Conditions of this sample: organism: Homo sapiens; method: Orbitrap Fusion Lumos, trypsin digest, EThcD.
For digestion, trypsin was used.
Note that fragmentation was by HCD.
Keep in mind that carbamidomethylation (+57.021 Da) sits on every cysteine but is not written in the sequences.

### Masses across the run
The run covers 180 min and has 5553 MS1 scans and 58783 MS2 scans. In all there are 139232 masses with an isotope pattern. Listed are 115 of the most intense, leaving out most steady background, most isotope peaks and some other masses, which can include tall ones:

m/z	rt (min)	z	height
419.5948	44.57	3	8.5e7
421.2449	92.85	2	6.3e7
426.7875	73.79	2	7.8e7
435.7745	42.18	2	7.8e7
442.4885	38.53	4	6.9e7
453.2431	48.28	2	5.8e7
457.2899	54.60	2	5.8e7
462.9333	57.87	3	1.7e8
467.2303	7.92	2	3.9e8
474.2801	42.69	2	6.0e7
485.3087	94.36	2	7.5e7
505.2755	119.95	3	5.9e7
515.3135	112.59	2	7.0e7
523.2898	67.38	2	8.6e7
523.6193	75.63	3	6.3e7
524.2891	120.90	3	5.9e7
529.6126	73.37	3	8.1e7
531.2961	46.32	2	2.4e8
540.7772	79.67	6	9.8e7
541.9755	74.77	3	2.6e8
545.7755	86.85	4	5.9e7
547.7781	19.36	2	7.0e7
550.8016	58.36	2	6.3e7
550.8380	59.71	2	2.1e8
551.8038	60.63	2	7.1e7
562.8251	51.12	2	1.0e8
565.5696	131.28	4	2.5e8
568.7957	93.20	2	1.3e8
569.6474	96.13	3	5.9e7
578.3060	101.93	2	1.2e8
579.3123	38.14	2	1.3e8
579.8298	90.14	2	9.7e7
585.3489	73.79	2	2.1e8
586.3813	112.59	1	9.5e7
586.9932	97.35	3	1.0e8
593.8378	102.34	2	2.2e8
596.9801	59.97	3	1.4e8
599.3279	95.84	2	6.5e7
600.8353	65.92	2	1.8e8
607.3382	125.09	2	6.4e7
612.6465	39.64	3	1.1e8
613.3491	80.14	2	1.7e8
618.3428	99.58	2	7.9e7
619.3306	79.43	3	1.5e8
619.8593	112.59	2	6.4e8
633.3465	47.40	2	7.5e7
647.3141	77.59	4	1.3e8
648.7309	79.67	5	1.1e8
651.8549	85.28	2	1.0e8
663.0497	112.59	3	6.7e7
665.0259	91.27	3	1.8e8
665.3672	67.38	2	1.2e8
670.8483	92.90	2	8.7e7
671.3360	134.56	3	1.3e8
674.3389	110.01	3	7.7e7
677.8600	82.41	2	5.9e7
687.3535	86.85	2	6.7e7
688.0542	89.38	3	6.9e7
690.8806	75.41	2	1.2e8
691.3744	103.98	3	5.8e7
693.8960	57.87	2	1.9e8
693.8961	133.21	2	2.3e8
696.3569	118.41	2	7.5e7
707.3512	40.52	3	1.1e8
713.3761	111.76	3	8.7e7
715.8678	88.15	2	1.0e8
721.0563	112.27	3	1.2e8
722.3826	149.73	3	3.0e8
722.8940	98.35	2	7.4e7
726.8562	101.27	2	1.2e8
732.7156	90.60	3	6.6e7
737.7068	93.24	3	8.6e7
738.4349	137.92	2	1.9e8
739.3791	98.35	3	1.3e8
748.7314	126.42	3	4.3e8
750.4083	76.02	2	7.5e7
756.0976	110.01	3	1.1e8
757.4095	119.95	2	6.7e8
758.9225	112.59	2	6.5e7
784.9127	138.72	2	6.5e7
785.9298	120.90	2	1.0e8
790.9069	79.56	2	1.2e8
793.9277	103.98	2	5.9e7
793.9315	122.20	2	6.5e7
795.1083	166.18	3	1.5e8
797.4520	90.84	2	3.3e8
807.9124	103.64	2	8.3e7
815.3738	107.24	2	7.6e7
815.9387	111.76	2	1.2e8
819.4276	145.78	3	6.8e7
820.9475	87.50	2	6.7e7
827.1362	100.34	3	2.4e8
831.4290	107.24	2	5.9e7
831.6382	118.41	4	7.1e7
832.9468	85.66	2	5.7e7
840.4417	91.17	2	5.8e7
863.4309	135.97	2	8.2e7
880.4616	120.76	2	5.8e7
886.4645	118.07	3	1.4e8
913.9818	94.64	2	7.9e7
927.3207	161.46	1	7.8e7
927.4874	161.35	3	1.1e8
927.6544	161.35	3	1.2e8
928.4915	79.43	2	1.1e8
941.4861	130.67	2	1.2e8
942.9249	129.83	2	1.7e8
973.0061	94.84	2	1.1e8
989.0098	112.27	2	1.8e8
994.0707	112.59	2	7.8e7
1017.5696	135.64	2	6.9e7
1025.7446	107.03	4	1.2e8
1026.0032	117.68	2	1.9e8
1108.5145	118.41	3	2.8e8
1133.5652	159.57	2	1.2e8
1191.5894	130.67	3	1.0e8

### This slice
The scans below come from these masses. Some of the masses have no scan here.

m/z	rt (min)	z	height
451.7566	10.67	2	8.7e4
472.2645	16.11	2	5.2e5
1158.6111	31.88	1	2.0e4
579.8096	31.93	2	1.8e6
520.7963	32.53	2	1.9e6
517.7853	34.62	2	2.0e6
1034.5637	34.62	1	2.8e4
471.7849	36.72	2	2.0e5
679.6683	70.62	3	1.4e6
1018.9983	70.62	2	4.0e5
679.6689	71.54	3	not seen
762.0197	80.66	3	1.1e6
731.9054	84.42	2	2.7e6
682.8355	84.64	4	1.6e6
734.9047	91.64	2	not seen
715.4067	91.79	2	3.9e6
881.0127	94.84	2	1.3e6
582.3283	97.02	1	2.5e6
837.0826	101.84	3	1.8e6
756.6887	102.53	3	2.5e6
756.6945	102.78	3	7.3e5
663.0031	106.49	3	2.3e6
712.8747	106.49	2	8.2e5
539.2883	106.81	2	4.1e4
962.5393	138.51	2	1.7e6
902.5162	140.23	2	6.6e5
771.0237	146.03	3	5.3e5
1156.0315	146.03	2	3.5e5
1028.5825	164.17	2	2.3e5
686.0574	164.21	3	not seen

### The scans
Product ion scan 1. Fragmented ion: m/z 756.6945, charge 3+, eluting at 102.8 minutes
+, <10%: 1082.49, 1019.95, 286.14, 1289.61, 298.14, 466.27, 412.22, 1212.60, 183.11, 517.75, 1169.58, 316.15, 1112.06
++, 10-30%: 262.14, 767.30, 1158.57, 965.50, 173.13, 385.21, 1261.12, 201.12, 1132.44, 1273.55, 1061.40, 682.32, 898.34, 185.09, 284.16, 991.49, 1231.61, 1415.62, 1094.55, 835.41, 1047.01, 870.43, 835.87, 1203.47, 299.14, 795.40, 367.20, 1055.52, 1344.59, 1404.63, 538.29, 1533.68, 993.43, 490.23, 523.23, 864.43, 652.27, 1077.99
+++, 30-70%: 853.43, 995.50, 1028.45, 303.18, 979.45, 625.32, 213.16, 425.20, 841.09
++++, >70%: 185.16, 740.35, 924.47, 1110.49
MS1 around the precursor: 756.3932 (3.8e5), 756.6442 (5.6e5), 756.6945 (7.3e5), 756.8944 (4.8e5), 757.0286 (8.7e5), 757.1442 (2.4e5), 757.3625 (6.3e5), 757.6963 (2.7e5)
First choice: LVANAEHEDMYAAIDSLYDK (prob. 90%)
Labelled peaks: [(185.16, "a2"), (740.35, "y6"), (924.47, "y8"), (1110.49, "b10"), (853.43, "y7"), (995.50, "y9"), (1028.45, "y18^2"), (979.45, "b9"), (625.32, "y5"), (213.16, "b2"), (425.20, "y3"), (262.14, "y2"), (1158.57, "y10"), (173.13, "internal-SL-CO"), (201.12, "internal-SL"), (1273.55, "b11"), (1415.62, "b13"), (835.41, "y7-H2O"), (835.87, "y14^2"), (1344.59, "b12"), (1404.63, "y12"), (538.29, "y4"), (1533.68, "y13"), (490.23, "b9^2"), (864.43, "b8"), (1077.99, "y19^2"), (1082.49, "a10"), (1019.95, "y18-NH3^2"), (1289.61, "y11"), (298.14, "internal-IDS-H2O"), (183.11, "internal-SL-H2O"), (316.15, "internal-IDS")]

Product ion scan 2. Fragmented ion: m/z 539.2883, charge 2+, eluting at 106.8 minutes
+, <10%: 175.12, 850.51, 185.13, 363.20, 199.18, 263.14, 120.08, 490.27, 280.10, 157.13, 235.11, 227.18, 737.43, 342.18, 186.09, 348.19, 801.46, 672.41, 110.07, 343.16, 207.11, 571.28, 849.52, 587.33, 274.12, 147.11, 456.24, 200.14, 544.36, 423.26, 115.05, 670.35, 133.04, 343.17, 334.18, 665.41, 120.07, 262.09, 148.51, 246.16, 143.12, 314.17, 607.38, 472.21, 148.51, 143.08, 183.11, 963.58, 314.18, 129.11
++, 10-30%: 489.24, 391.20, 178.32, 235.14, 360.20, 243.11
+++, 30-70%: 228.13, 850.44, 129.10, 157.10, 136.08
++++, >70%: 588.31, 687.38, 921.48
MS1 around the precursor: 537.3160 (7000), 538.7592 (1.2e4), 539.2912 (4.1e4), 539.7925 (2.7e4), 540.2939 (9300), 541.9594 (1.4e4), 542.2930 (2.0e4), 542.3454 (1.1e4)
First choice: [Carbamyl]-IAYVVENAR (prob. 90%)
Labelled peaks: [(588.31, "y5"), (687.38, "y6"), (921.48, "y8"), (228.13, "b2"), (850.44, "y7"), (129.10, "a1"), (157.10, "b1"), (136.08, "immonium Y"), (489.24, "y4"), (391.20, "b3"), (235.14, "internal-YV-CO"), (360.20, "y3"), (175.12, "y1"), (363.20, "a3"), (263.14, "internal-YV"), (490.27, "b4"), (235.11, "internal-AY"), (186.09, "internal-NA"), (343.16, "internal-VEN"), (207.11, "internal-AY-CO"), (571.28, "y5-NH3"), (200.14, "a2"), (670.35, "y6-NH3"), (343.17, "y3-NH3"), (334.18, "internal-AYV"), (246.16, "y2"), (472.21, "y4-NH3")]

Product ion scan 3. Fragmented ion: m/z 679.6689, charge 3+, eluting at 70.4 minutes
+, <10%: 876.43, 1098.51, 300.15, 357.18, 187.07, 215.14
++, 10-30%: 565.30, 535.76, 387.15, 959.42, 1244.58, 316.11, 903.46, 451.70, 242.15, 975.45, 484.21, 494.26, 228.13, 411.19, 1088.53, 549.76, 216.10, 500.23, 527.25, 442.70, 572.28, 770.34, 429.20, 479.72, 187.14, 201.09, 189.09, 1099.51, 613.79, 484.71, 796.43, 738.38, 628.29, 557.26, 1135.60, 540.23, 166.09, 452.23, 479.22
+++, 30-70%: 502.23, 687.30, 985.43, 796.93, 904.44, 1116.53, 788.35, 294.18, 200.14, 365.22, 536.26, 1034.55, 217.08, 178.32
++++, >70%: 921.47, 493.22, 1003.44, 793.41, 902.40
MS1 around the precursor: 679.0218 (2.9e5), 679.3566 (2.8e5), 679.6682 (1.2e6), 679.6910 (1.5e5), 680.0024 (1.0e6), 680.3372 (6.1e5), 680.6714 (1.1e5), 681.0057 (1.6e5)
First choice: TQRDADTNTLQLDAEAKF (prob. 99%)
Labelled peaks: [(921.47, "y8"), (493.22, "b9-H2O^2"), (1003.44, "b9"), (793.41, "y7"), (902.40, "b8"), (502.23, "b9^2"), (687.30, "b6"), (985.43, "b9-H2O"), (904.44, "y16^2"), (1116.53, "b10"), (788.35, "b7"), (294.18, "y2"), (200.14, "internal-AK"), (365.22, "y3"), (1034.55, "y9"), (217.08, "internal-DT"), (565.30, "y5"), (387.15, "internal-DAEA"), (1244.58, "b11"), (316.11, "internal-DAE"), (903.46, "y8-H2O"), (451.70, "b8^2"), (242.15, "internal-LQ"), (975.45, "a9"), (484.21, "b4-NH3"), (494.26, "y4"), (1088.53, "a10"), (549.76, "b10-H2O^2"), (216.10, "internal-TN"), (442.70, "b8-H2O^2"), (572.28, "b5"), (770.34, "b7-H2O"), (429.20, "internal-LDAE"), (187.14, "internal-TL-CO"), (201.09, "internal-AE"), (189.09, "internal-DT-CO"), (1099.51, "b10-NH3"), (613.79, "b11-H2O^2"), (1135.60, "y10"), (166.09, "y1"), (452.23, "y8-H2O^2"), (1098.51, "b10-H2O"), (300.15, "internal-LDA"), (357.18, "internal-QLD"), (187.07, "internal-DA"), (215.14, "internal-TL")]

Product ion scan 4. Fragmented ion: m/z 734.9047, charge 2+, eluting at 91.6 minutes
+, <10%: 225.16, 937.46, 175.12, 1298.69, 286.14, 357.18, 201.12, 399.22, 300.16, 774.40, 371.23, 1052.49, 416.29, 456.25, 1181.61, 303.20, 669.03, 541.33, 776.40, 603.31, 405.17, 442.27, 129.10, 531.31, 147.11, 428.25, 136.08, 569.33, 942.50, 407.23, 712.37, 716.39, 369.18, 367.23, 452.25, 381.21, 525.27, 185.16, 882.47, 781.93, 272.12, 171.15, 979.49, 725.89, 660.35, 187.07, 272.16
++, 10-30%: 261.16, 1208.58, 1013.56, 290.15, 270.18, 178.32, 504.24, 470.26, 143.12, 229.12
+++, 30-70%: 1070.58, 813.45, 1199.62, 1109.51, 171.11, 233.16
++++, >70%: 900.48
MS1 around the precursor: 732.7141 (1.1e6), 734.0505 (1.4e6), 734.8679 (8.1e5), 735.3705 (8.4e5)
First choice: VAVEGISPLVVDDR (prob. 99%)
Labelled peaks: [(900.48, "y8"), (1070.58, "y10"), (813.45, "y7"), (1199.62, "y11"), (171.11, "b2"), (1013.56, "y9"), (290.15, "y2"), (270.18, "b3"), (504.24, "y4"), (143.12, "a2"), (229.12, "internal-VE"), (175.12, "y1"), (1298.69, "y12"), (286.14, "internal-VEG"), (357.18, "internal-AVEG"), (201.12, "internal-IS"), (399.22, "b4"), (300.16, "internal-AVE"), (371.23, "a4"), (456.25, "b5"), (1181.61, "y11-H2O"), (541.33, "a6"), (603.31, "y5"), (405.17, "y3"), (428.25, "a5"), (569.33, "b6"), (407.23, "y7^2"), (716.39, "y6"), (381.21, "b4-H2O"), (882.47, "y8-H2O"), (187.07, "internal-EG")]

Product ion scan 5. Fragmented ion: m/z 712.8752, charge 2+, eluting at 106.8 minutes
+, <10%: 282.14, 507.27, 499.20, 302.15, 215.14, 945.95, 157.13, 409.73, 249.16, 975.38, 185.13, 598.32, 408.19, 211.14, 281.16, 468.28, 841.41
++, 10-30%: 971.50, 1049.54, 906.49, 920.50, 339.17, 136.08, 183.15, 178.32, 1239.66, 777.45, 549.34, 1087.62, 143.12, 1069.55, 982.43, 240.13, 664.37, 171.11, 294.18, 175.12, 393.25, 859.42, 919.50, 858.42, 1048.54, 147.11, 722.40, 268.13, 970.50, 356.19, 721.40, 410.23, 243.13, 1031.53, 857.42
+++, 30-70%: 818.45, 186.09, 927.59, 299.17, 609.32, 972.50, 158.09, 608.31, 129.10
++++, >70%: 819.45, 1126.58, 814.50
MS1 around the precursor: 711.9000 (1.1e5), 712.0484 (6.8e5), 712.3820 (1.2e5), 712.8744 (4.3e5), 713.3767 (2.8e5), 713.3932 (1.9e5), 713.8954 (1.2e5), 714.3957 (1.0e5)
First choice: NALGYEIDGVVFK (prob. 99%)
Labelled peaks: [(1126.58, "y10"), (186.09, "b2"), (299.17, "b3"), (158.09, "a2"), (129.10, "y1-H2O"), (906.49, "y8"), (339.17, "b4-NH3"), (136.08, "immonium Y"), (1239.66, "y11"), (777.45, "y7"), (549.34, "y5"), (1069.55, "y9"), (664.37, "y6"), (294.18, "y2"), (393.25, "y3"), (147.11, "y1"), (356.19, "b4"), (282.14, "b3-NH3"), (281.16, "b3-H2O")]

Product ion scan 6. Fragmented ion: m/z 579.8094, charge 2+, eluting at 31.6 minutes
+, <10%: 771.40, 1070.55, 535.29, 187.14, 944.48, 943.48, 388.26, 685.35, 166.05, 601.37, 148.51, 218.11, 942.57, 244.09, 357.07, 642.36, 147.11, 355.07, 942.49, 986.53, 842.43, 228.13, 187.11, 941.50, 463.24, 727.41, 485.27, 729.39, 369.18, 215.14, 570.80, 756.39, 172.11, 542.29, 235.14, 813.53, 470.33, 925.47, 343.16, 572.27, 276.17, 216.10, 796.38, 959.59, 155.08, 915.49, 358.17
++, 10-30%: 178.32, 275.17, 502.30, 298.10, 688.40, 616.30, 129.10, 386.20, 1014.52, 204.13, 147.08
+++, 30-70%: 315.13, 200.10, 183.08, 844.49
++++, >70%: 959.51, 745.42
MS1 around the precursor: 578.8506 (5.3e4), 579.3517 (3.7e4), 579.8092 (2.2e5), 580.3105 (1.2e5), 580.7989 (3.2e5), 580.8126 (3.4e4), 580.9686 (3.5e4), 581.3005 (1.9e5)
First choice: AQDVGSVNIAGK (prob. 99%)
Labelled peaks: [(959.51, "y10"), (745.42, "y8"), (315.13, "b3"), (200.10, "b2"), (183.08, "b2-NH3"), (844.49, "y9"), (275.17, "y3"), (502.30, "y5"), (298.10, "b3-NH3"), (688.40, "y7"), (129.10, "y1-H2O"), (204.13, "y2"), (1070.55, "y11-NH3"), (535.29, "y11-H2O^2"), (388.26, "y4"), (601.37, "y6"), (244.09, "internal-QD"), (147.11, "y1"), (942.49, "y10-NH3"), (228.13, "internal-NI"), (187.11, "y2-NH3"), (941.50, "y10-H2O"), (727.41, "y8-H2O"), (485.27, "y5-NH3"), (570.80, "p-H2O^2"), (172.11, "a2"), (343.16, "internal-QDV"), (216.10, "internal-QD-CO"), (358.17, "internal-GSVN")]

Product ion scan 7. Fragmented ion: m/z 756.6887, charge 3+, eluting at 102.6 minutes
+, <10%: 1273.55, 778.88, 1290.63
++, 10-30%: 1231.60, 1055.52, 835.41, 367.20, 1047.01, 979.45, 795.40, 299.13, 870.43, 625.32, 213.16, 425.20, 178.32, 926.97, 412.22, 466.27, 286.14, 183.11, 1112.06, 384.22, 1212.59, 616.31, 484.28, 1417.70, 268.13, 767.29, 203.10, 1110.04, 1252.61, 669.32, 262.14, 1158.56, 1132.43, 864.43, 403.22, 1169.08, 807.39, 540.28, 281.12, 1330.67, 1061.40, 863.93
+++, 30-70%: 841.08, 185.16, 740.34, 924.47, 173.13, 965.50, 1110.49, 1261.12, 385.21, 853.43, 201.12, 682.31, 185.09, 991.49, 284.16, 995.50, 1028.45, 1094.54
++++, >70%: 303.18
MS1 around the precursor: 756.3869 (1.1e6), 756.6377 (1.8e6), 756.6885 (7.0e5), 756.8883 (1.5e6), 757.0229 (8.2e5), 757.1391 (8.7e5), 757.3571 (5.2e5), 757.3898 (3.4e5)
Same precursor as scan 1 and at about the same time. The peaks in common include that scan's y3, y5, y6, y7, y8, y9, y10 and y18^2.
First choice: LVANAEHEDMYAAIDSLYDK (prob. 99%)
Labelled peaks: [(185.16, "a2"), (740.34, "y6"), (924.47, "y8"), (1110.49, "b10"), (853.43, "y7"), (995.50, "y9"), (1028.45, "y18^2"), (835.41, "y7-H2O"), (979.45, "b9"), (625.32, "y5"), (213.16, "b2"), (425.20, "y3"), (262.14, "y2"), (1158.56, "y10"), (864.43, "b8"), (1273.55, "b11")]
Likely co-fragmented peptide: VTTTVPSNLQEIANHSVHEGLITYDQR [z=4] - b2 201.12, y2 303.18, b4 403.22, y5 682.31, y6 795.40, y8 965.50, y9 1094.54, y10 1231.60, y11 1330.67, y12 1417.70

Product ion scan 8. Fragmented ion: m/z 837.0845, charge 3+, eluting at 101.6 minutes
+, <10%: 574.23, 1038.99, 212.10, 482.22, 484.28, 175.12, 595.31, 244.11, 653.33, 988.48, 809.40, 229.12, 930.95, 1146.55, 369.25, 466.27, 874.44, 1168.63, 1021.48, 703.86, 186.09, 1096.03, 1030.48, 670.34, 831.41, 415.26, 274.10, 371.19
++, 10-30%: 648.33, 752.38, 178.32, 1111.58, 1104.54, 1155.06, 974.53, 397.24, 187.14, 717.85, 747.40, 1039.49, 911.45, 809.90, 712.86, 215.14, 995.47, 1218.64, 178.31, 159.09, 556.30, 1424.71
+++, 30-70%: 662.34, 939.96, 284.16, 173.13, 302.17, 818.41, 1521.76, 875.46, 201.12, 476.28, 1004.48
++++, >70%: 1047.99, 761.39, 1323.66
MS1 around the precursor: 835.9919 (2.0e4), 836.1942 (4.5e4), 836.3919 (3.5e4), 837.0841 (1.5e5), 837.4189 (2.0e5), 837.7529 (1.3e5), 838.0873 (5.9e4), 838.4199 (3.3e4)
First choice: SLTLSEGWNPTPDHVQVGDSLTR (prob. 99%)
Labelled peaks: [(1047.99, "y19^2"), (761.39, "y14^2"), (1323.66, "y12"), (662.34, "y12^2"), (939.96, "y17^2"), (284.16, "b3-H2O"), (173.13, "a2"), (302.17, "b3"), (818.41, "y15^2"), (1521.76, "y14"), (875.46, "y8"), (201.12, "b2"), (476.28, "y4"), (1004.48, "y18^2"), (648.33, "y6"), (752.38, "y14-H2O^2"), (1111.58, "y10"), (1104.54, "y20^2"), (1155.06, "y21^2"), (974.53, "y9"), (397.24, "b4-H2O"), (187.14, "internal-LT-CO"), (747.40, "y7"), (1039.49, "y19-NH3^2"), (911.45, "y16^2"), (809.90, "y15-NH3^2"), (712.86, "y13^2"), (215.14, "internal-LT"), (995.47, "y18-H2O^2"), (159.09, "immonium W"), (556.30, "y10^2"), (1424.71, "y13"), (1038.99, "y19-H2O^2"), (212.10, "internal-NP"), (484.28, "b5-H2O"), (175.12, "y1"), (244.11, "internal-GW"), (653.33, "y12-H2O^2"), (988.48, "b9"), (809.40, "y15-H2O^2"), (930.95, "y17-H2O^2"), (1146.55, "y21-NH3^2"), (874.44, "b8"), (703.86, "y13-H2O^2"), (1096.03, "y20-NH3^2"), (670.34, "b7-H2O"), (831.41, "p-NH3^3"), (415.26, "b4"), (274.10, "internal-SEG")]

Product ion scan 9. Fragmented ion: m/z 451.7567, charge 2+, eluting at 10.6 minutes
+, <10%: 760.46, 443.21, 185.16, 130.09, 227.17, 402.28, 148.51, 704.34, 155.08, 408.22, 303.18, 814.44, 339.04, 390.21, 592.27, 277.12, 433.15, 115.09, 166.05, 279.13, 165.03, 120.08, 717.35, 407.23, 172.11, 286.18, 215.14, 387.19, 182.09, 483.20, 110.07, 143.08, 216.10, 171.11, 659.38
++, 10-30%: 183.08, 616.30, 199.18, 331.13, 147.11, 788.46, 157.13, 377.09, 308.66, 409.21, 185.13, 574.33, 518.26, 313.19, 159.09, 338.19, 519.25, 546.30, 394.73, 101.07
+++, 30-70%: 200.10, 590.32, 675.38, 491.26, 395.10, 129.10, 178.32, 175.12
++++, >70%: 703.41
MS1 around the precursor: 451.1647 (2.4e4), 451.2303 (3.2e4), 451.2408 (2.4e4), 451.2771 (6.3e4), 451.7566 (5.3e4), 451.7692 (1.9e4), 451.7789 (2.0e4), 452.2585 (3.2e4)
First choice: AQLVTSQR (prob. 98%)
Labelled peaks: [(703.41, "y6"), (200.10, "b2"), (590.32, "y5"), (491.26, "y4"), (175.12, "y1"), (183.08, "b2-NH3"), (313.19, "b3"), (101.07, "immonium Q"), (303.18, "y2"), (814.44, "y7-NH3"), (390.21, "y3"), (407.23, "y7-H2O^2"), (172.11, "a2"), (182.09, "b2-H2O")]

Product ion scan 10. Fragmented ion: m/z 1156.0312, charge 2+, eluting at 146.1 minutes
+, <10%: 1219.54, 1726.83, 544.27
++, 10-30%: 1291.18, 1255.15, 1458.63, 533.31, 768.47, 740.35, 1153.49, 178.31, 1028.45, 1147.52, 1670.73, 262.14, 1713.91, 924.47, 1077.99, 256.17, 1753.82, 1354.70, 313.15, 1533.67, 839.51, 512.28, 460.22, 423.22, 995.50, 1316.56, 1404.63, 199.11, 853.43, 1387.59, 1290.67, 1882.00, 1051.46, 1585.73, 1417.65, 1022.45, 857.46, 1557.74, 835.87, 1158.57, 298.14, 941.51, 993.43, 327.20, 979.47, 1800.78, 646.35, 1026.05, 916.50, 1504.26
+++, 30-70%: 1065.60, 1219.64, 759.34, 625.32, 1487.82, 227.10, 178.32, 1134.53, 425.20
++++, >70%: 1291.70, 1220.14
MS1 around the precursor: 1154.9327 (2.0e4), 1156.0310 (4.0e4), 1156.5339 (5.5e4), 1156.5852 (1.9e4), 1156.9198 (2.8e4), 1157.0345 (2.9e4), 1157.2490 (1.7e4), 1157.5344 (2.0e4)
Against scan 1, this peptide measures about 42.99 Da heavier. The peaks in common include scan 1's y8, y9, y10, y12, y13, y14^2, y18^2 and y19^2. Shifted by that mass: that scan's b9 to 1022.45, b10 to 1153.49, b11 to 1316.56, b12 to 1387.59, b13 to 1458.63.
First choice: [Carbamyl]-LVANAEHEDMYAAIDSLYDK (prob. 75%)
Labelled peaks: [(625.32, "y5"), (425.20, "y3"), (1458.63, "b13"), (740.35, "y6"), (1153.49, "b10"), (1028.45, "y18^2"), (1147.52, "p-NH3^2"), (1670.73, "y14"), (262.14, "y2"), (924.47, "y8"), (1077.99, "y19^2"), (256.17, "b2"), (1533.67, "y13"), (512.28, "b5"), (995.50, "y9"), (1316.56, "b11"), (1404.63, "y12"), (853.43, "y7"), (1387.59, "b12"), (1022.45, "b9"), (835.87, "y14^2"), (1158.57, "y10"), (327.20, "b3")]

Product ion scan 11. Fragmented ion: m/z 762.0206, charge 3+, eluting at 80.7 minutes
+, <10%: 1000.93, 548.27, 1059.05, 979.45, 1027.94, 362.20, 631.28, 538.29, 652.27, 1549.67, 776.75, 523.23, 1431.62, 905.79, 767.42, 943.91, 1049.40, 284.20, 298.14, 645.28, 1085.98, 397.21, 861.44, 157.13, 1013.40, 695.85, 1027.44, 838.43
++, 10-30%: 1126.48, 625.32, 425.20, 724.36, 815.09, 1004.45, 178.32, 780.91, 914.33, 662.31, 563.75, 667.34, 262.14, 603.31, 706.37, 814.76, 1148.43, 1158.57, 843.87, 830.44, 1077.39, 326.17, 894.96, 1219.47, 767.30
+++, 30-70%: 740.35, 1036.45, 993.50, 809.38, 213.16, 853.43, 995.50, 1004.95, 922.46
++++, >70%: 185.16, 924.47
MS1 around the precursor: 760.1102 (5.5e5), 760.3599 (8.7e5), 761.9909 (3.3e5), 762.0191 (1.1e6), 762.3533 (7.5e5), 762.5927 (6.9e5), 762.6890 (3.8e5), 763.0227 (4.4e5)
Relative to scan 1, this peptide measures about 15.98 Da heavier. The peaks in common include that scan's y3, y4, y5, y6, y7, y8, y9 and y10. Shifted by that mass, divided by the ion's charge: that scan's b10 to 1126.48, b13 to 1431.62, y13 to 1549.67, y14^2 to 843.87, y18^2 to 1036.45.
First choice: LVANAEHEDM[Oxidation]YAAIDSLYDK (prob. 99%)
Labelled peaks: [(185.16, "a2"), (924.47, "y8"), (740.35, "y6"), (1036.45, "y18^2"), (213.16, "b2"), (853.43, "y7"), (995.50, "y9"), (1004.95, "y18-CH4SO^2 M+1"), (1126.48, "b10"), (625.32, "y5"), (425.20, "y3"), (1004.45, "y18-CH4SO^2"), (563.75, "b10^2"), (262.14, "y2"), (1158.57, "y10"), (843.87, "y14^2"), (1000.93, "y17^2"), (979.45, "b9"), (1027.94, "y18-NH3^2"), (538.29, "y4"), (1549.67, "y13"), (1431.62, "b13"), (943.91, "y16^2"), (284.20, "b3"), (645.28, "b11^2"), (1085.98, "y19^2"), (1027.44, "y18-H2O^2")]
Likely co-fragmented peptide: RHTKPNPMSGVQGGIVEKEAPLDASNVAIFNGETNK [z=5] - y3 362.20, y5 548.27, y6 662.31, y7 809.38, y8 922.46, y9 993.50

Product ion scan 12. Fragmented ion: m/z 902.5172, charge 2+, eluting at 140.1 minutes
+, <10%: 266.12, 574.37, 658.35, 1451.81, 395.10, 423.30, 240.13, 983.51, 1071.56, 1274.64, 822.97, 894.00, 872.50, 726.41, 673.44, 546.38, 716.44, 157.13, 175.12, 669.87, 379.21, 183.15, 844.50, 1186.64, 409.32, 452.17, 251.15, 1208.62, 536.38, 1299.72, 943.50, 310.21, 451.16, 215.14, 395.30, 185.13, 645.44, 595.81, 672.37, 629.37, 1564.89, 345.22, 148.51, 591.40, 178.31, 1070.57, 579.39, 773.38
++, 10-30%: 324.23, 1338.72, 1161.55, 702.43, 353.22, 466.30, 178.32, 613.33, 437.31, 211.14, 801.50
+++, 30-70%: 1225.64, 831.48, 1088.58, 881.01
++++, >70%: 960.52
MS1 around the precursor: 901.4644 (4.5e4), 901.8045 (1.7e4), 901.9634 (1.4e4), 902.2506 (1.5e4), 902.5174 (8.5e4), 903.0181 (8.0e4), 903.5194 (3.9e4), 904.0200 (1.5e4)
First choice: [Carbamyl]-VPLLIHQPAYNLLNR (prob. 85%)
Labelled peaks: [(960.52, "y8"), (1225.64, "y10"), (831.48, "y14^2"), (1088.58, "y9"), (324.23, "internal-PLL"), (1338.72, "y11"), (702.43, "internal-PLLIHQ"), (353.22, "b3"), (466.30, "b4"), (613.33, "y10^2"), (437.31, "internal-PLLI"), (211.14, "internal-PL"), (266.12, "internal-HQ"), (574.37, "internal-PLLIH"), (1451.81, "y12"), (240.13, "b2"), (1071.56, "y9-NH3"), (822.97, "y14-NH3^2"), (894.00, "p-NH3^2"), (726.41, "y12^2"), (716.44, "b6"), (175.12, "y1"), (669.87, "y11^2"), (379.21, "internal-IHQ"), (183.15, "internal-PL-CO"), (844.50, "b7"), (251.15, "internal-IH"), (1208.62, "y10-NH3"), (943.50, "y8-NH3"), (672.37, "internal-PAYNLL"), (629.37, "y5"), (1564.89, "y13"), (579.39, "b5")]

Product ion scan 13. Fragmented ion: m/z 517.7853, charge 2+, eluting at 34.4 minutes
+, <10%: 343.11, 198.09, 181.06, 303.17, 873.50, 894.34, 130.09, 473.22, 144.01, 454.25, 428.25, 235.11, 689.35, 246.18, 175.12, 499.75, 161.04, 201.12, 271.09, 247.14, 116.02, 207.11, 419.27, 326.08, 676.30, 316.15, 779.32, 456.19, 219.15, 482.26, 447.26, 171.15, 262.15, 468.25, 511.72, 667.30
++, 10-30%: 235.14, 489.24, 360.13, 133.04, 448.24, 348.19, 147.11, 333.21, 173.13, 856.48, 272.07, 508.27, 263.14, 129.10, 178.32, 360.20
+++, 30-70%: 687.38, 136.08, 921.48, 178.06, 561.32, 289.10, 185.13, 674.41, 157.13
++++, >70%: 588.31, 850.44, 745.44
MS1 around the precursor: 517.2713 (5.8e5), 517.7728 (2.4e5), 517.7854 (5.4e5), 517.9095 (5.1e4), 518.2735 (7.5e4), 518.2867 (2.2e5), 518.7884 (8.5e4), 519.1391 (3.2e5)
Against scan 2, this peptide measures about 43.01 Da lighter. Shared peaks include scan 2's y1, y3, y4, y5, y6, y7 and y8. Shifted by that mass: that scan's b2 to 185.13, b3 to 348.19, b4 to 447.26.
First choice: IAYVVENAR (prob. 99%)
Labelled peaks: [(588.31, "y5"), (850.44, "y7"), (687.38, "y6"), (136.08, "immonium Y"), (921.48, "y8"), (185.13, "b2"), (157.13, "a2"), (235.14, "internal-YV-CO"), (489.24, "y4"), (348.19, "b3"), (263.14, "internal-YV"), (360.20, "y3"), (235.11, "internal-AY"), (175.12, "y1"), (207.11, "internal-AY-CO"), (419.27, "a4"), (447.26, "b4")]
Likely co-fragmented peptide: CQAIIDSVK [z=2] - y1 147.11, y2 246.18, b2 289.10, y3 333.21, b3 360.13, y4 448.24, b4 473.22, y5 561.32, y6 674.41, y7 745.44, y8 873.50

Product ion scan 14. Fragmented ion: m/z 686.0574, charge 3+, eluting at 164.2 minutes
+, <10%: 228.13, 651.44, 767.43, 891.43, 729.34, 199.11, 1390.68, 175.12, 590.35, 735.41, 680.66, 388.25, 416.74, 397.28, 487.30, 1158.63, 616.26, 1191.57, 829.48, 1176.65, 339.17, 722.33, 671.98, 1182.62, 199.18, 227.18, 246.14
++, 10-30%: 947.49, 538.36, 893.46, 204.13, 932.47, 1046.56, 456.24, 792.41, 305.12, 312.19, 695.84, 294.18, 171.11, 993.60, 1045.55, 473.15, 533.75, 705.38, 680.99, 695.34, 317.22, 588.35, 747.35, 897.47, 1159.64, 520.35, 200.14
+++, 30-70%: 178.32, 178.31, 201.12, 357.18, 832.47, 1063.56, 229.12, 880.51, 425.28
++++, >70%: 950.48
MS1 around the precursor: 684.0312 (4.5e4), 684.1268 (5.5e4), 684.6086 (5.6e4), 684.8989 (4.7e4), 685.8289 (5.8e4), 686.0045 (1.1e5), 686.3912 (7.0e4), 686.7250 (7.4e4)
First choice: DLQVPTLLLIGTSDTTAIGK (prob. 99%)
Labelled peaks: [(950.48, "y10"), (201.12, "a2"), (357.18, "b3"), (1063.56, "y11"), (229.12, "b2"), (880.51, "b8"), (425.28, "internal-PTLL"), (538.36, "internal-PTLLL"), (893.46, "y9"), (204.13, "y2"), (932.47, "y10-H2O"), (456.24, "b4"), (792.41, "y8"), (312.19, "internal-PTL"), (294.18, "internal-PTL-H2O"), (171.11, "internal-IG"), (993.60, "b9"), (1045.55, "y11-H2O"), (705.38, "y7"), (317.22, "y3"), (1159.64, "y12-H2O M+1"), (200.14, "internal-QV-CO"), (228.13, "internal-QV"), (651.44, "internal-PTLLLI"), (767.43, "b7"), (199.11, "internal-PT"), (590.35, "y6"), (388.25, "y4"), (397.28, "internal-LLIG"), (1158.63, "y12-H2O"), (1176.65, "y12"), (339.17, "b3-H2O"), (199.18, "internal-LL-CO"), (227.18, "internal-LL")]

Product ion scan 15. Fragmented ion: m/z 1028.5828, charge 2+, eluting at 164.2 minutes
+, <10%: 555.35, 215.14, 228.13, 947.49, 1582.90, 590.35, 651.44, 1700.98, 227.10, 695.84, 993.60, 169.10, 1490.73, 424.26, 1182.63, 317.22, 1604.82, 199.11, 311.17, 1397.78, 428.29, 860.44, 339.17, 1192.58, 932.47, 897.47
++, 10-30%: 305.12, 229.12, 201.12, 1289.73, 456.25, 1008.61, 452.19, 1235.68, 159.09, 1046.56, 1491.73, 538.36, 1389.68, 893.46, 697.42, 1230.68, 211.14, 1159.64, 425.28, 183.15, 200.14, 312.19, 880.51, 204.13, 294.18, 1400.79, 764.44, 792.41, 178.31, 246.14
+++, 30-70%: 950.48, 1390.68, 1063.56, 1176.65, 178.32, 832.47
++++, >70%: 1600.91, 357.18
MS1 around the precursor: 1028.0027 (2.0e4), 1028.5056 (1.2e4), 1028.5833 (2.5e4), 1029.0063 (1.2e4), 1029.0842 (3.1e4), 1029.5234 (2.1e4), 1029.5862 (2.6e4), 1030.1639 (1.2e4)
The same neutral mass as scan 14, in a different charge state and at about the same time. Recurring here: scan 14's y2, y3, y6, y8, y9, y10, y11 and y12.
First choice: DLQVPTLLLIGTSDTTAIGK (prob. 99%)
Labelled peaks: [(1600.91, "y16"), (357.18, "b3"), (950.48, "y10"), (1063.56, "y11"), (1176.65, "y12"), (229.12, "b2"), (201.12, "a2"), (1289.73, "y13"), (456.25, "b4"), (538.36, "internal-PTLLL"), (893.46, "y9"), (425.28, "internal-PTLL"), (200.14, "internal-QV-CO"), (312.19, "internal-PTL"), (880.51, "b8"), (204.13, "y2"), (294.18, "internal-PTL-H2O"), (792.41, "y8"), (215.14, "internal-TL"), (228.13, "internal-QV"), (1582.90, "y16-H2O"), (590.35, "y6"), (651.44, "internal-PTLLLI"), (993.60, "b9"), (317.22, "y3"), (199.11, "internal-PT"), (339.17, "b3-H2O"), (932.47, "y10-H2O")]

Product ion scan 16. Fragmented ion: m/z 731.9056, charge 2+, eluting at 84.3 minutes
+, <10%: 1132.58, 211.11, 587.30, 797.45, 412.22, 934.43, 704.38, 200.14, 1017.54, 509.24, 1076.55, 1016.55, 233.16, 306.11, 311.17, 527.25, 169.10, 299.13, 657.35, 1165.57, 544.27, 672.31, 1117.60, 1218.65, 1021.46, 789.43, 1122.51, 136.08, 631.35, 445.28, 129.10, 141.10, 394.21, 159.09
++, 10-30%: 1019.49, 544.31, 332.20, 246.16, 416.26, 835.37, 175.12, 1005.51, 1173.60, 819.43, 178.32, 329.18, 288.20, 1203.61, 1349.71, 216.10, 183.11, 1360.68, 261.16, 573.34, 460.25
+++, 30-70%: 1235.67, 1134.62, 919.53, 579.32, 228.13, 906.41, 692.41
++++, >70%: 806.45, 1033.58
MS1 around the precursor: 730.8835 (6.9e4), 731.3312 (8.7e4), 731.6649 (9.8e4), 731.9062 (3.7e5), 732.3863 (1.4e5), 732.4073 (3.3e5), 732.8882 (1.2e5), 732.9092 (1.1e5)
First choice: INTTNLNLYQLR (prob. 99%)
Labelled peaks: [(806.45, "y6"), (1033.58, "y8"), (1235.67, "y10"), (1134.62, "y9"), (919.53, "y7"), (579.32, "y4"), (228.13, "b2"), (692.41, "y5"), (416.26, "y3"), (175.12, "y1"), (329.18, "b3"), (288.20, "y2"), (1349.71, "y11"), (216.10, "internal-NT"), (211.11, "b2-NH3"), (412.22, "b4-H2O"), (200.14, "a2"), (1016.55, "y8-NH3"), (311.17, "b3-H2O"), (527.25, "b5-NH3"), (657.35, "b6"), (544.27, "b5"), (1117.60, "y9-NH3"), (1218.65, "y10-NH3"), (789.43, "y6-NH3"), (136.08, "immonium Y")]
Likely co-fragmented peptide: FLALLAYTDSHGR [z=2] - b2 261.16, b3 332.20, b4 445.28, y6 672.31, y7 835.37, y8 906.41, y9 1019.49, y10 1132.58, y11 1203.61

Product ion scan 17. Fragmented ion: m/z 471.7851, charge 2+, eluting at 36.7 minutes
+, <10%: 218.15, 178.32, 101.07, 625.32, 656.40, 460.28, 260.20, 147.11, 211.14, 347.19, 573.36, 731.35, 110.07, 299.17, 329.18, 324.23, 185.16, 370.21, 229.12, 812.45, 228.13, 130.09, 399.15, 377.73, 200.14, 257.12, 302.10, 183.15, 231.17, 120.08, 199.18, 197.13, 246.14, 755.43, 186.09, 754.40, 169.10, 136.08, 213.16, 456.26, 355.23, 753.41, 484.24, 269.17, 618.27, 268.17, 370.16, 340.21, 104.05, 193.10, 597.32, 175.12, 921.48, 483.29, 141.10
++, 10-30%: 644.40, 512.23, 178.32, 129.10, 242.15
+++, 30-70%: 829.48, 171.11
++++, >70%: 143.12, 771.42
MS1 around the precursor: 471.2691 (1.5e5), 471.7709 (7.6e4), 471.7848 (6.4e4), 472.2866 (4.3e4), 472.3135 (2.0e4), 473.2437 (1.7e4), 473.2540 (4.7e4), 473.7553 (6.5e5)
First choice: IGQALIEAK (prob. 70%) / IGQALLEAK (prob. 30%)
Mass alone cannot separate the I and L versions.
Labelled peaks under the best match: [(143.12, "a2"), (829.48, "y8"), (171.11, "b2"), (644.40, "y6"), (129.10, "y1-H2O"), (218.15, "y2"), (101.07, "immonium Q"), (460.28, "y4"), (147.11, "y1"), (347.19, "y3"), (573.36, "y5"), (299.17, "b3"), (329.18, "y3-H2O"), (370.21, "b4"), (812.45, "y8-NH3"), (130.09, "y1-NH3"), (377.73, "y7-H2O^2"), (200.14, "y2-H2O"), (257.12, "internal-GQA"), (755.43, "y7-NH3"), (186.09, "internal-GQ"), (483.29, "b5")]

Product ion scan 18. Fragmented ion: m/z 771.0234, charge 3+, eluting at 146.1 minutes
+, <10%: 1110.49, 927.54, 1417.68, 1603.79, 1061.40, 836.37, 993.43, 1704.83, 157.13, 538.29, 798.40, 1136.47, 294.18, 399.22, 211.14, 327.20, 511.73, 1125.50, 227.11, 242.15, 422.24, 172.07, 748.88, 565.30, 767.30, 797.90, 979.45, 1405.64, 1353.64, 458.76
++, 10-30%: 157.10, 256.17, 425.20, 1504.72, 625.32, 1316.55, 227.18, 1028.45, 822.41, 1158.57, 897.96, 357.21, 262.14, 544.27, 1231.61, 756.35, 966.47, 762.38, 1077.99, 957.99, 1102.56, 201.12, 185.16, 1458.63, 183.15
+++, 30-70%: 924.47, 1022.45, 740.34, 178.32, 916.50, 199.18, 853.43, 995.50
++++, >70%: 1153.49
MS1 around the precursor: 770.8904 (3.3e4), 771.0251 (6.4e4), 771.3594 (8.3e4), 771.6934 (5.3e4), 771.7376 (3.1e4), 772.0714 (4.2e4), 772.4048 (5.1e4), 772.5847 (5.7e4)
Compared with scan 1, the neutral mass is about 42.99 Da heavier. The peaks in common include scan 1's y5, y6, y7, y8, y9, y10, y18^2 and y19^2. Shifted by that mass, divided by the ion's charge: that scan's b9 to 1022.45, b9^2 to 511.73, b10 to 1153.49, b11 to 1316.55, b13 to 1458.63.
First choice: [Carbamyl]-LVANAEHEDMYAAIDSLYDK (prob. 80%)
Labelled peaks: [(1153.49, "b10"), (924.47, "y8"), (1022.45, "b9"), (740.34, "y6"), (853.43, "y7"), (995.50, "y9"), (157.10, "b1"), (256.17, "b2"), (425.20, "y3"), (625.32, "y5"), (1316.55, "b11"), (1028.45, "y18^2"), (1158.57, "y10"), (262.14, "y2"), (1077.99, "y19^2"), (201.12, "internal-SL"), (1458.63, "b13"), (538.29, "y4"), (1136.47, "b10-NH3"), (327.20, "b3"), (511.73, "b9^2"), (1125.50, "a10")]

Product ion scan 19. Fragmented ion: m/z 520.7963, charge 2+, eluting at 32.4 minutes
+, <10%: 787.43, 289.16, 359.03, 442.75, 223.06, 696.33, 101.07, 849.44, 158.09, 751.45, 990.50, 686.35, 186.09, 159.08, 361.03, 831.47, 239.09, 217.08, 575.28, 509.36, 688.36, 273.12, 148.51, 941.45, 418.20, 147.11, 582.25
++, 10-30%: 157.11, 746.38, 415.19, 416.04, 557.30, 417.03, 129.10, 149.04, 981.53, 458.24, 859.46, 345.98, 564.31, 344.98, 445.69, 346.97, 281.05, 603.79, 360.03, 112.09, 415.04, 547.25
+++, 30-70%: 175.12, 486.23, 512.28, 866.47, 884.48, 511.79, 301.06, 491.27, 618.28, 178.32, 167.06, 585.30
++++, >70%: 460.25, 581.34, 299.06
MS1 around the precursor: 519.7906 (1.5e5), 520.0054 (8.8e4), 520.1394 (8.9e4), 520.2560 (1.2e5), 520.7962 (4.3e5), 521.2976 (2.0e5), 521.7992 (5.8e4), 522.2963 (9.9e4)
First choice: RPVLDLGDR (prob. 99%)
Labelled peaks: [(460.25, "y4"), (581.34, "b5"), (175.12, "y1"), (512.28, "p-NH3^2"), (866.47, "b8"), (884.48, "y8"), (511.79, "p-H2O^2"), (157.11, "y1-H2O"), (564.31, "b5-NH3"), (112.09, "immonium R-NH3"), (787.43, "y7"), (442.75, "y8^2"), (849.44, "b8-NH3"), (158.09, "y1-NH3"), (751.45, "b7"), (575.28, "y5"), (688.36, "y6"), (273.12, "y2-NH3")]
Likely co-fragmented peptide: REEAVTGQSEMLKAEENR [z=4] - y2 289.16, b3 415.19, y3 418.20, b4 486.23, y4 547.25, b5 585.30, y5 618.28, b6 686.35, y6 746.38, y7 859.46, y8 990.50

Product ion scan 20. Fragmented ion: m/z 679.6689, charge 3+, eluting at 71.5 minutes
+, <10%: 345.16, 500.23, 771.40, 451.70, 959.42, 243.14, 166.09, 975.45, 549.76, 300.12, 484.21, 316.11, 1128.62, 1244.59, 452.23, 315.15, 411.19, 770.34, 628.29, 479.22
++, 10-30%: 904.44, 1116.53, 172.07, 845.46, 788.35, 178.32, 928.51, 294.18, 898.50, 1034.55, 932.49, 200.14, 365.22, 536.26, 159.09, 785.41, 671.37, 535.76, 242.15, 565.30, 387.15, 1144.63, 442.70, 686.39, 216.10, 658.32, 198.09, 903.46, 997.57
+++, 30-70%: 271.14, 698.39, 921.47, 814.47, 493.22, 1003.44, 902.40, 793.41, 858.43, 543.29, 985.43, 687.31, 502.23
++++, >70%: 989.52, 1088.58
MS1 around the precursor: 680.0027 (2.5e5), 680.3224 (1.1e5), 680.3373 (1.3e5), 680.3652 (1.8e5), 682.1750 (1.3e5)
The same precursor as scan 3. Shared peaks include scan 3's y1, y2, y3, y5, y7, y8, y9 and y16^2.
First choice: TQRDADTNTLQLDAEAKF (prob. 99%)
Labelled peaks: [(921.47, "y8"), (493.22, "b9-H2O^2"), (1003.44, "b9"), (902.40, "b8"), (793.41, "y7"), (985.43, "b9-H2O"), (687.31, "b6"), (502.23, "b9^2"), (904.44, "y16^2"), (1116.53, "b10"), (788.35, "b7"), (294.18, "y2"), (1034.55, "y9"), (365.22, "y3"), (565.30, "y5"), (387.15, "internal-DAEA"), (442.70, "b8-H2O^2"), (903.46, "y8-H2O"), (451.70, "b8^2"), (166.09, "y1"), (975.45, "a9"), (549.76, "b10-H2O^2"), (484.21, "b4-NH3"), (316.11, "internal-DAE"), (1244.59, "b11"), (452.23, "y8-H2O^2"), (770.34, "b7-H2O")]
Likely co-fragmented peptide: NGVVGSFPALNQR [z=2] - b2 172.07, b3 271.14, y6 698.39, y7 845.46, y8 932.49, y9 989.52, y10 1088.58

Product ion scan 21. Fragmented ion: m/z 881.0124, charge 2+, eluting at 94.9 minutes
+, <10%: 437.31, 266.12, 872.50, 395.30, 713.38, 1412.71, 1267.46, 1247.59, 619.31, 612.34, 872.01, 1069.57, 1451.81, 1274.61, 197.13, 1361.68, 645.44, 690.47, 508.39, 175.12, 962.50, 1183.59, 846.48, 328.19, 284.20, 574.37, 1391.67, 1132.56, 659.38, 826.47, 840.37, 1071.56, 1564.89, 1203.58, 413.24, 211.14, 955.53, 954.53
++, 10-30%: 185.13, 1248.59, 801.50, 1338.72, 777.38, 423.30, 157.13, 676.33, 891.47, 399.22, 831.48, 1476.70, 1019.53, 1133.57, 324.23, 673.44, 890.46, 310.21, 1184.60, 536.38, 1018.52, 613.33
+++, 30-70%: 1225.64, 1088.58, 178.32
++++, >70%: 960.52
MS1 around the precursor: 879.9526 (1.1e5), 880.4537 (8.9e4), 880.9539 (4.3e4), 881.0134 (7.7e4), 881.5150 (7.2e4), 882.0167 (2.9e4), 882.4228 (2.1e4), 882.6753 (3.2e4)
Against scan 12, the neutral mass is about 43.01 Da lighter. Shared peaks include scan 12's y8, y9, y10, y10^2, y11, y12, y13 and y14^2. Shifted by that mass: that scan's b2 to 197.13, b3 to 310.21, b4 to 423.30, b5 to 536.38, b6 to 673.44.
First choice: VPLLIHQPAYNLLNR (prob. 99%)
Labelled peaks: [(960.52, "y8"), (1225.64, "y10"), (1088.58, "y9"), (801.50, "b7"), (1338.72, "y11"), (423.30, "b4"), (831.48, "y14^2"), (324.23, "internal-PLL"), (673.44, "b6"), (310.21, "b3"), (536.38, "b5"), (613.33, "y10^2"), (437.31, "internal-PLLI"), (266.12, "internal-HQ"), (872.50, "p-NH3^2"), (395.30, "a4"), (872.01, "p-H2O^2"), (1451.81, "y12"), (197.13, "b2"), (645.44, "a6"), (508.39, "a5"), (175.12, "y1"), (574.37, "internal-PLLIH"), (1071.56, "y9-NH3"), (1564.89, "y13"), (211.14, "internal-PL")]
Likely co-fragmented peptide: ALVDLDNGALTGPEM[Oxidation]VK [z=2] - b2 185.13, b3 284.20, b4 399.22, y5 619.31, y6 676.33, y7 777.38, y8 890.46, y10 1018.52, y11 1132.56, y12 1247.59

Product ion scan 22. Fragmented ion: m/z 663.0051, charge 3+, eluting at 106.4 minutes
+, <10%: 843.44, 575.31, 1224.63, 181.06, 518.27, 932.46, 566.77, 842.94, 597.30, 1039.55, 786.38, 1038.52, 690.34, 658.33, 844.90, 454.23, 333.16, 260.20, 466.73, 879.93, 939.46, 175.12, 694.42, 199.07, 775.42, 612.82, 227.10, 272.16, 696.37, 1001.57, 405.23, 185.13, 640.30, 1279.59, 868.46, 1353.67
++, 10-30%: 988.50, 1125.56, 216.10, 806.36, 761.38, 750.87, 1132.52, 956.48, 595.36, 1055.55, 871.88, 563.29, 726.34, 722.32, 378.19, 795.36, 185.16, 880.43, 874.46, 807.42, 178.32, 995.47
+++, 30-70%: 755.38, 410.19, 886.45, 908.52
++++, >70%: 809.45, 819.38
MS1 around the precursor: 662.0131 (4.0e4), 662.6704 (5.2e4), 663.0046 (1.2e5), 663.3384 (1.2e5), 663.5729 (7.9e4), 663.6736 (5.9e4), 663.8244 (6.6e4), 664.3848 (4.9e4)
First choice: SQSALFEVHNIADEIASR (prob. 90%)
Labelled peaks: [(886.45, "y16^2"), (988.50, "y9"), (1125.56, "y10"), (216.10, "b2"), (761.38, "y7"), (750.87, "y13^2"), (563.29, "y10^2"), (874.46, "y8"), (807.42, "y14^2"), (843.44, "y15^2 M+1"), (575.31, "y5"), (1224.63, "y11"), (842.94, "y15^2"), (690.34, "y6"), (175.12, "y1"), (199.07, "b2-NH3"), (612.82, "y11^2"), (272.16, "internal-SAL"), (1353.67, "y12")]
Likely co-fragmented peptide: LVRPEVDVMCTAFHDNEETFLK [z=4] - y2 260.20, b5 595.36, b6 694.42, b7 809.45, y7 880.43, b8 908.52, y8 995.47, y9 1132.52, y10 1279.59

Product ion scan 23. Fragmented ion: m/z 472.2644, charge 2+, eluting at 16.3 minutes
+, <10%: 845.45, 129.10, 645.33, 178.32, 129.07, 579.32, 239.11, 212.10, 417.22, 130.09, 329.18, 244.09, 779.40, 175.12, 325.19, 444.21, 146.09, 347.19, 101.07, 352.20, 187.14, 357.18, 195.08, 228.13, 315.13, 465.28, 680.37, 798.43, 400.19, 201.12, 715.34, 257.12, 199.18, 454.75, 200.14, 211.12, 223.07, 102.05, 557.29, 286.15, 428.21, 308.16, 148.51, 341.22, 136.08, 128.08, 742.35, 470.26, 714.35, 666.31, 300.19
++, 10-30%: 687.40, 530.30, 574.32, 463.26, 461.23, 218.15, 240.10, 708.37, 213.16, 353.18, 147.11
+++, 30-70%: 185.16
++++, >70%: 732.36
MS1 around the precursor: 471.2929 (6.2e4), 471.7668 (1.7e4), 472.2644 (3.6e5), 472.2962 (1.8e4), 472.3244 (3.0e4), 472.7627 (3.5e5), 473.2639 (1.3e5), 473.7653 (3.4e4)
First choice: QQLLNEAK (prob. 99%)
Labelled peaks: [(687.40, "y6"), (574.32, "y5"), (463.26, "p-H2O^2"), (461.23, "y4"), (218.15, "y2"), (240.10, "b2-NH3"), (708.37, "b6-H2O"), (353.18, "b3-NH3"), (147.11, "y1"), (129.10, "y1-H2O"), (579.32, "b5-H2O"), (239.11, "b2-H2O"), (130.09, "y1-NH3"), (329.18, "y3-H2O"), (779.40, "b7-H2O"), (444.21, "y4-NH3"), (347.19, "y3"), (101.07, "a1"), (352.20, "b3-H2O"), (357.18, "internal-LNE"), (315.13, "internal-NEA"), (465.28, "b4-H2O"), (798.43, "y7-NH3"), (201.12, "y2-NH3"), (257.12, "b2"), (200.14, "y2-H2O"), (102.05, "immonium E"), (557.29, "y5-NH3"), (428.21, "internal-LNEA"), (341.22, "internal-LLN"), (470.26, "internal-LLNE")]

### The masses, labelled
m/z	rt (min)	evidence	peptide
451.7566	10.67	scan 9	AQLVTSQR
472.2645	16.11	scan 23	QQLLNEAK
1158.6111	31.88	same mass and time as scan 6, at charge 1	AQDVGSVNIAGK
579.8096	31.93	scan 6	AQDVGSVNIAGK
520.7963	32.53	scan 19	RPVLDLGDR
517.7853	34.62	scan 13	IAYVVENAR
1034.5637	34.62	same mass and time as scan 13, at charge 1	IAYVVENAR
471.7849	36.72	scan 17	IGQALIEAK (I or L uncertain)
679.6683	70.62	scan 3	TQRDADTNTLQLDAEAKF
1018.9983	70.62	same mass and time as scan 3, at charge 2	TQRDADTNTLQLDAEAKF
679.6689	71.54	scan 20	TQRDADTNTLQLDAEAKF
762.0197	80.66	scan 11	LVANAEHEDM[Oxidation]YAAIDSLYDK
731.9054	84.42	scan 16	INTTNLNLYQLR
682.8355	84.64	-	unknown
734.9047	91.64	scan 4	VAVEGISPLVVDDR
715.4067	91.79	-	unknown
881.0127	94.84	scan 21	VPLLIHQPAYNLLNR
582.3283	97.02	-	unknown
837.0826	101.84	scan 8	SLTLSEGWNPTPDHVQVGDSLTR
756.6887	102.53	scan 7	LVANAEHEDMYAAIDSLYDK
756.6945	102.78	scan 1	LVANAEHEDMYAAIDSLYDK
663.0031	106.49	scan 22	SQSALFEVHNIADEIASR
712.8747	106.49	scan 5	NALGYEIDGVVFK
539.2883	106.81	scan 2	[Carbamyl]-IAYVVENAR
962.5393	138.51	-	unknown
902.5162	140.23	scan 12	[Carbamyl]-VPLLIHQPAYNLLNR
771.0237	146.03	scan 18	[Carbamyl]-LVANAEHEDMYAAIDSLYDK (uncertain)
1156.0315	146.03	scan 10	[Carbamyl]-LVANAEHEDMYAAIDSLYDK (uncertain)
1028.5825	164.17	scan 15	DLQVPTLLLIGTSDTTAIGK
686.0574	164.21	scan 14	DLQVPTLLLIGTSDTTAIGK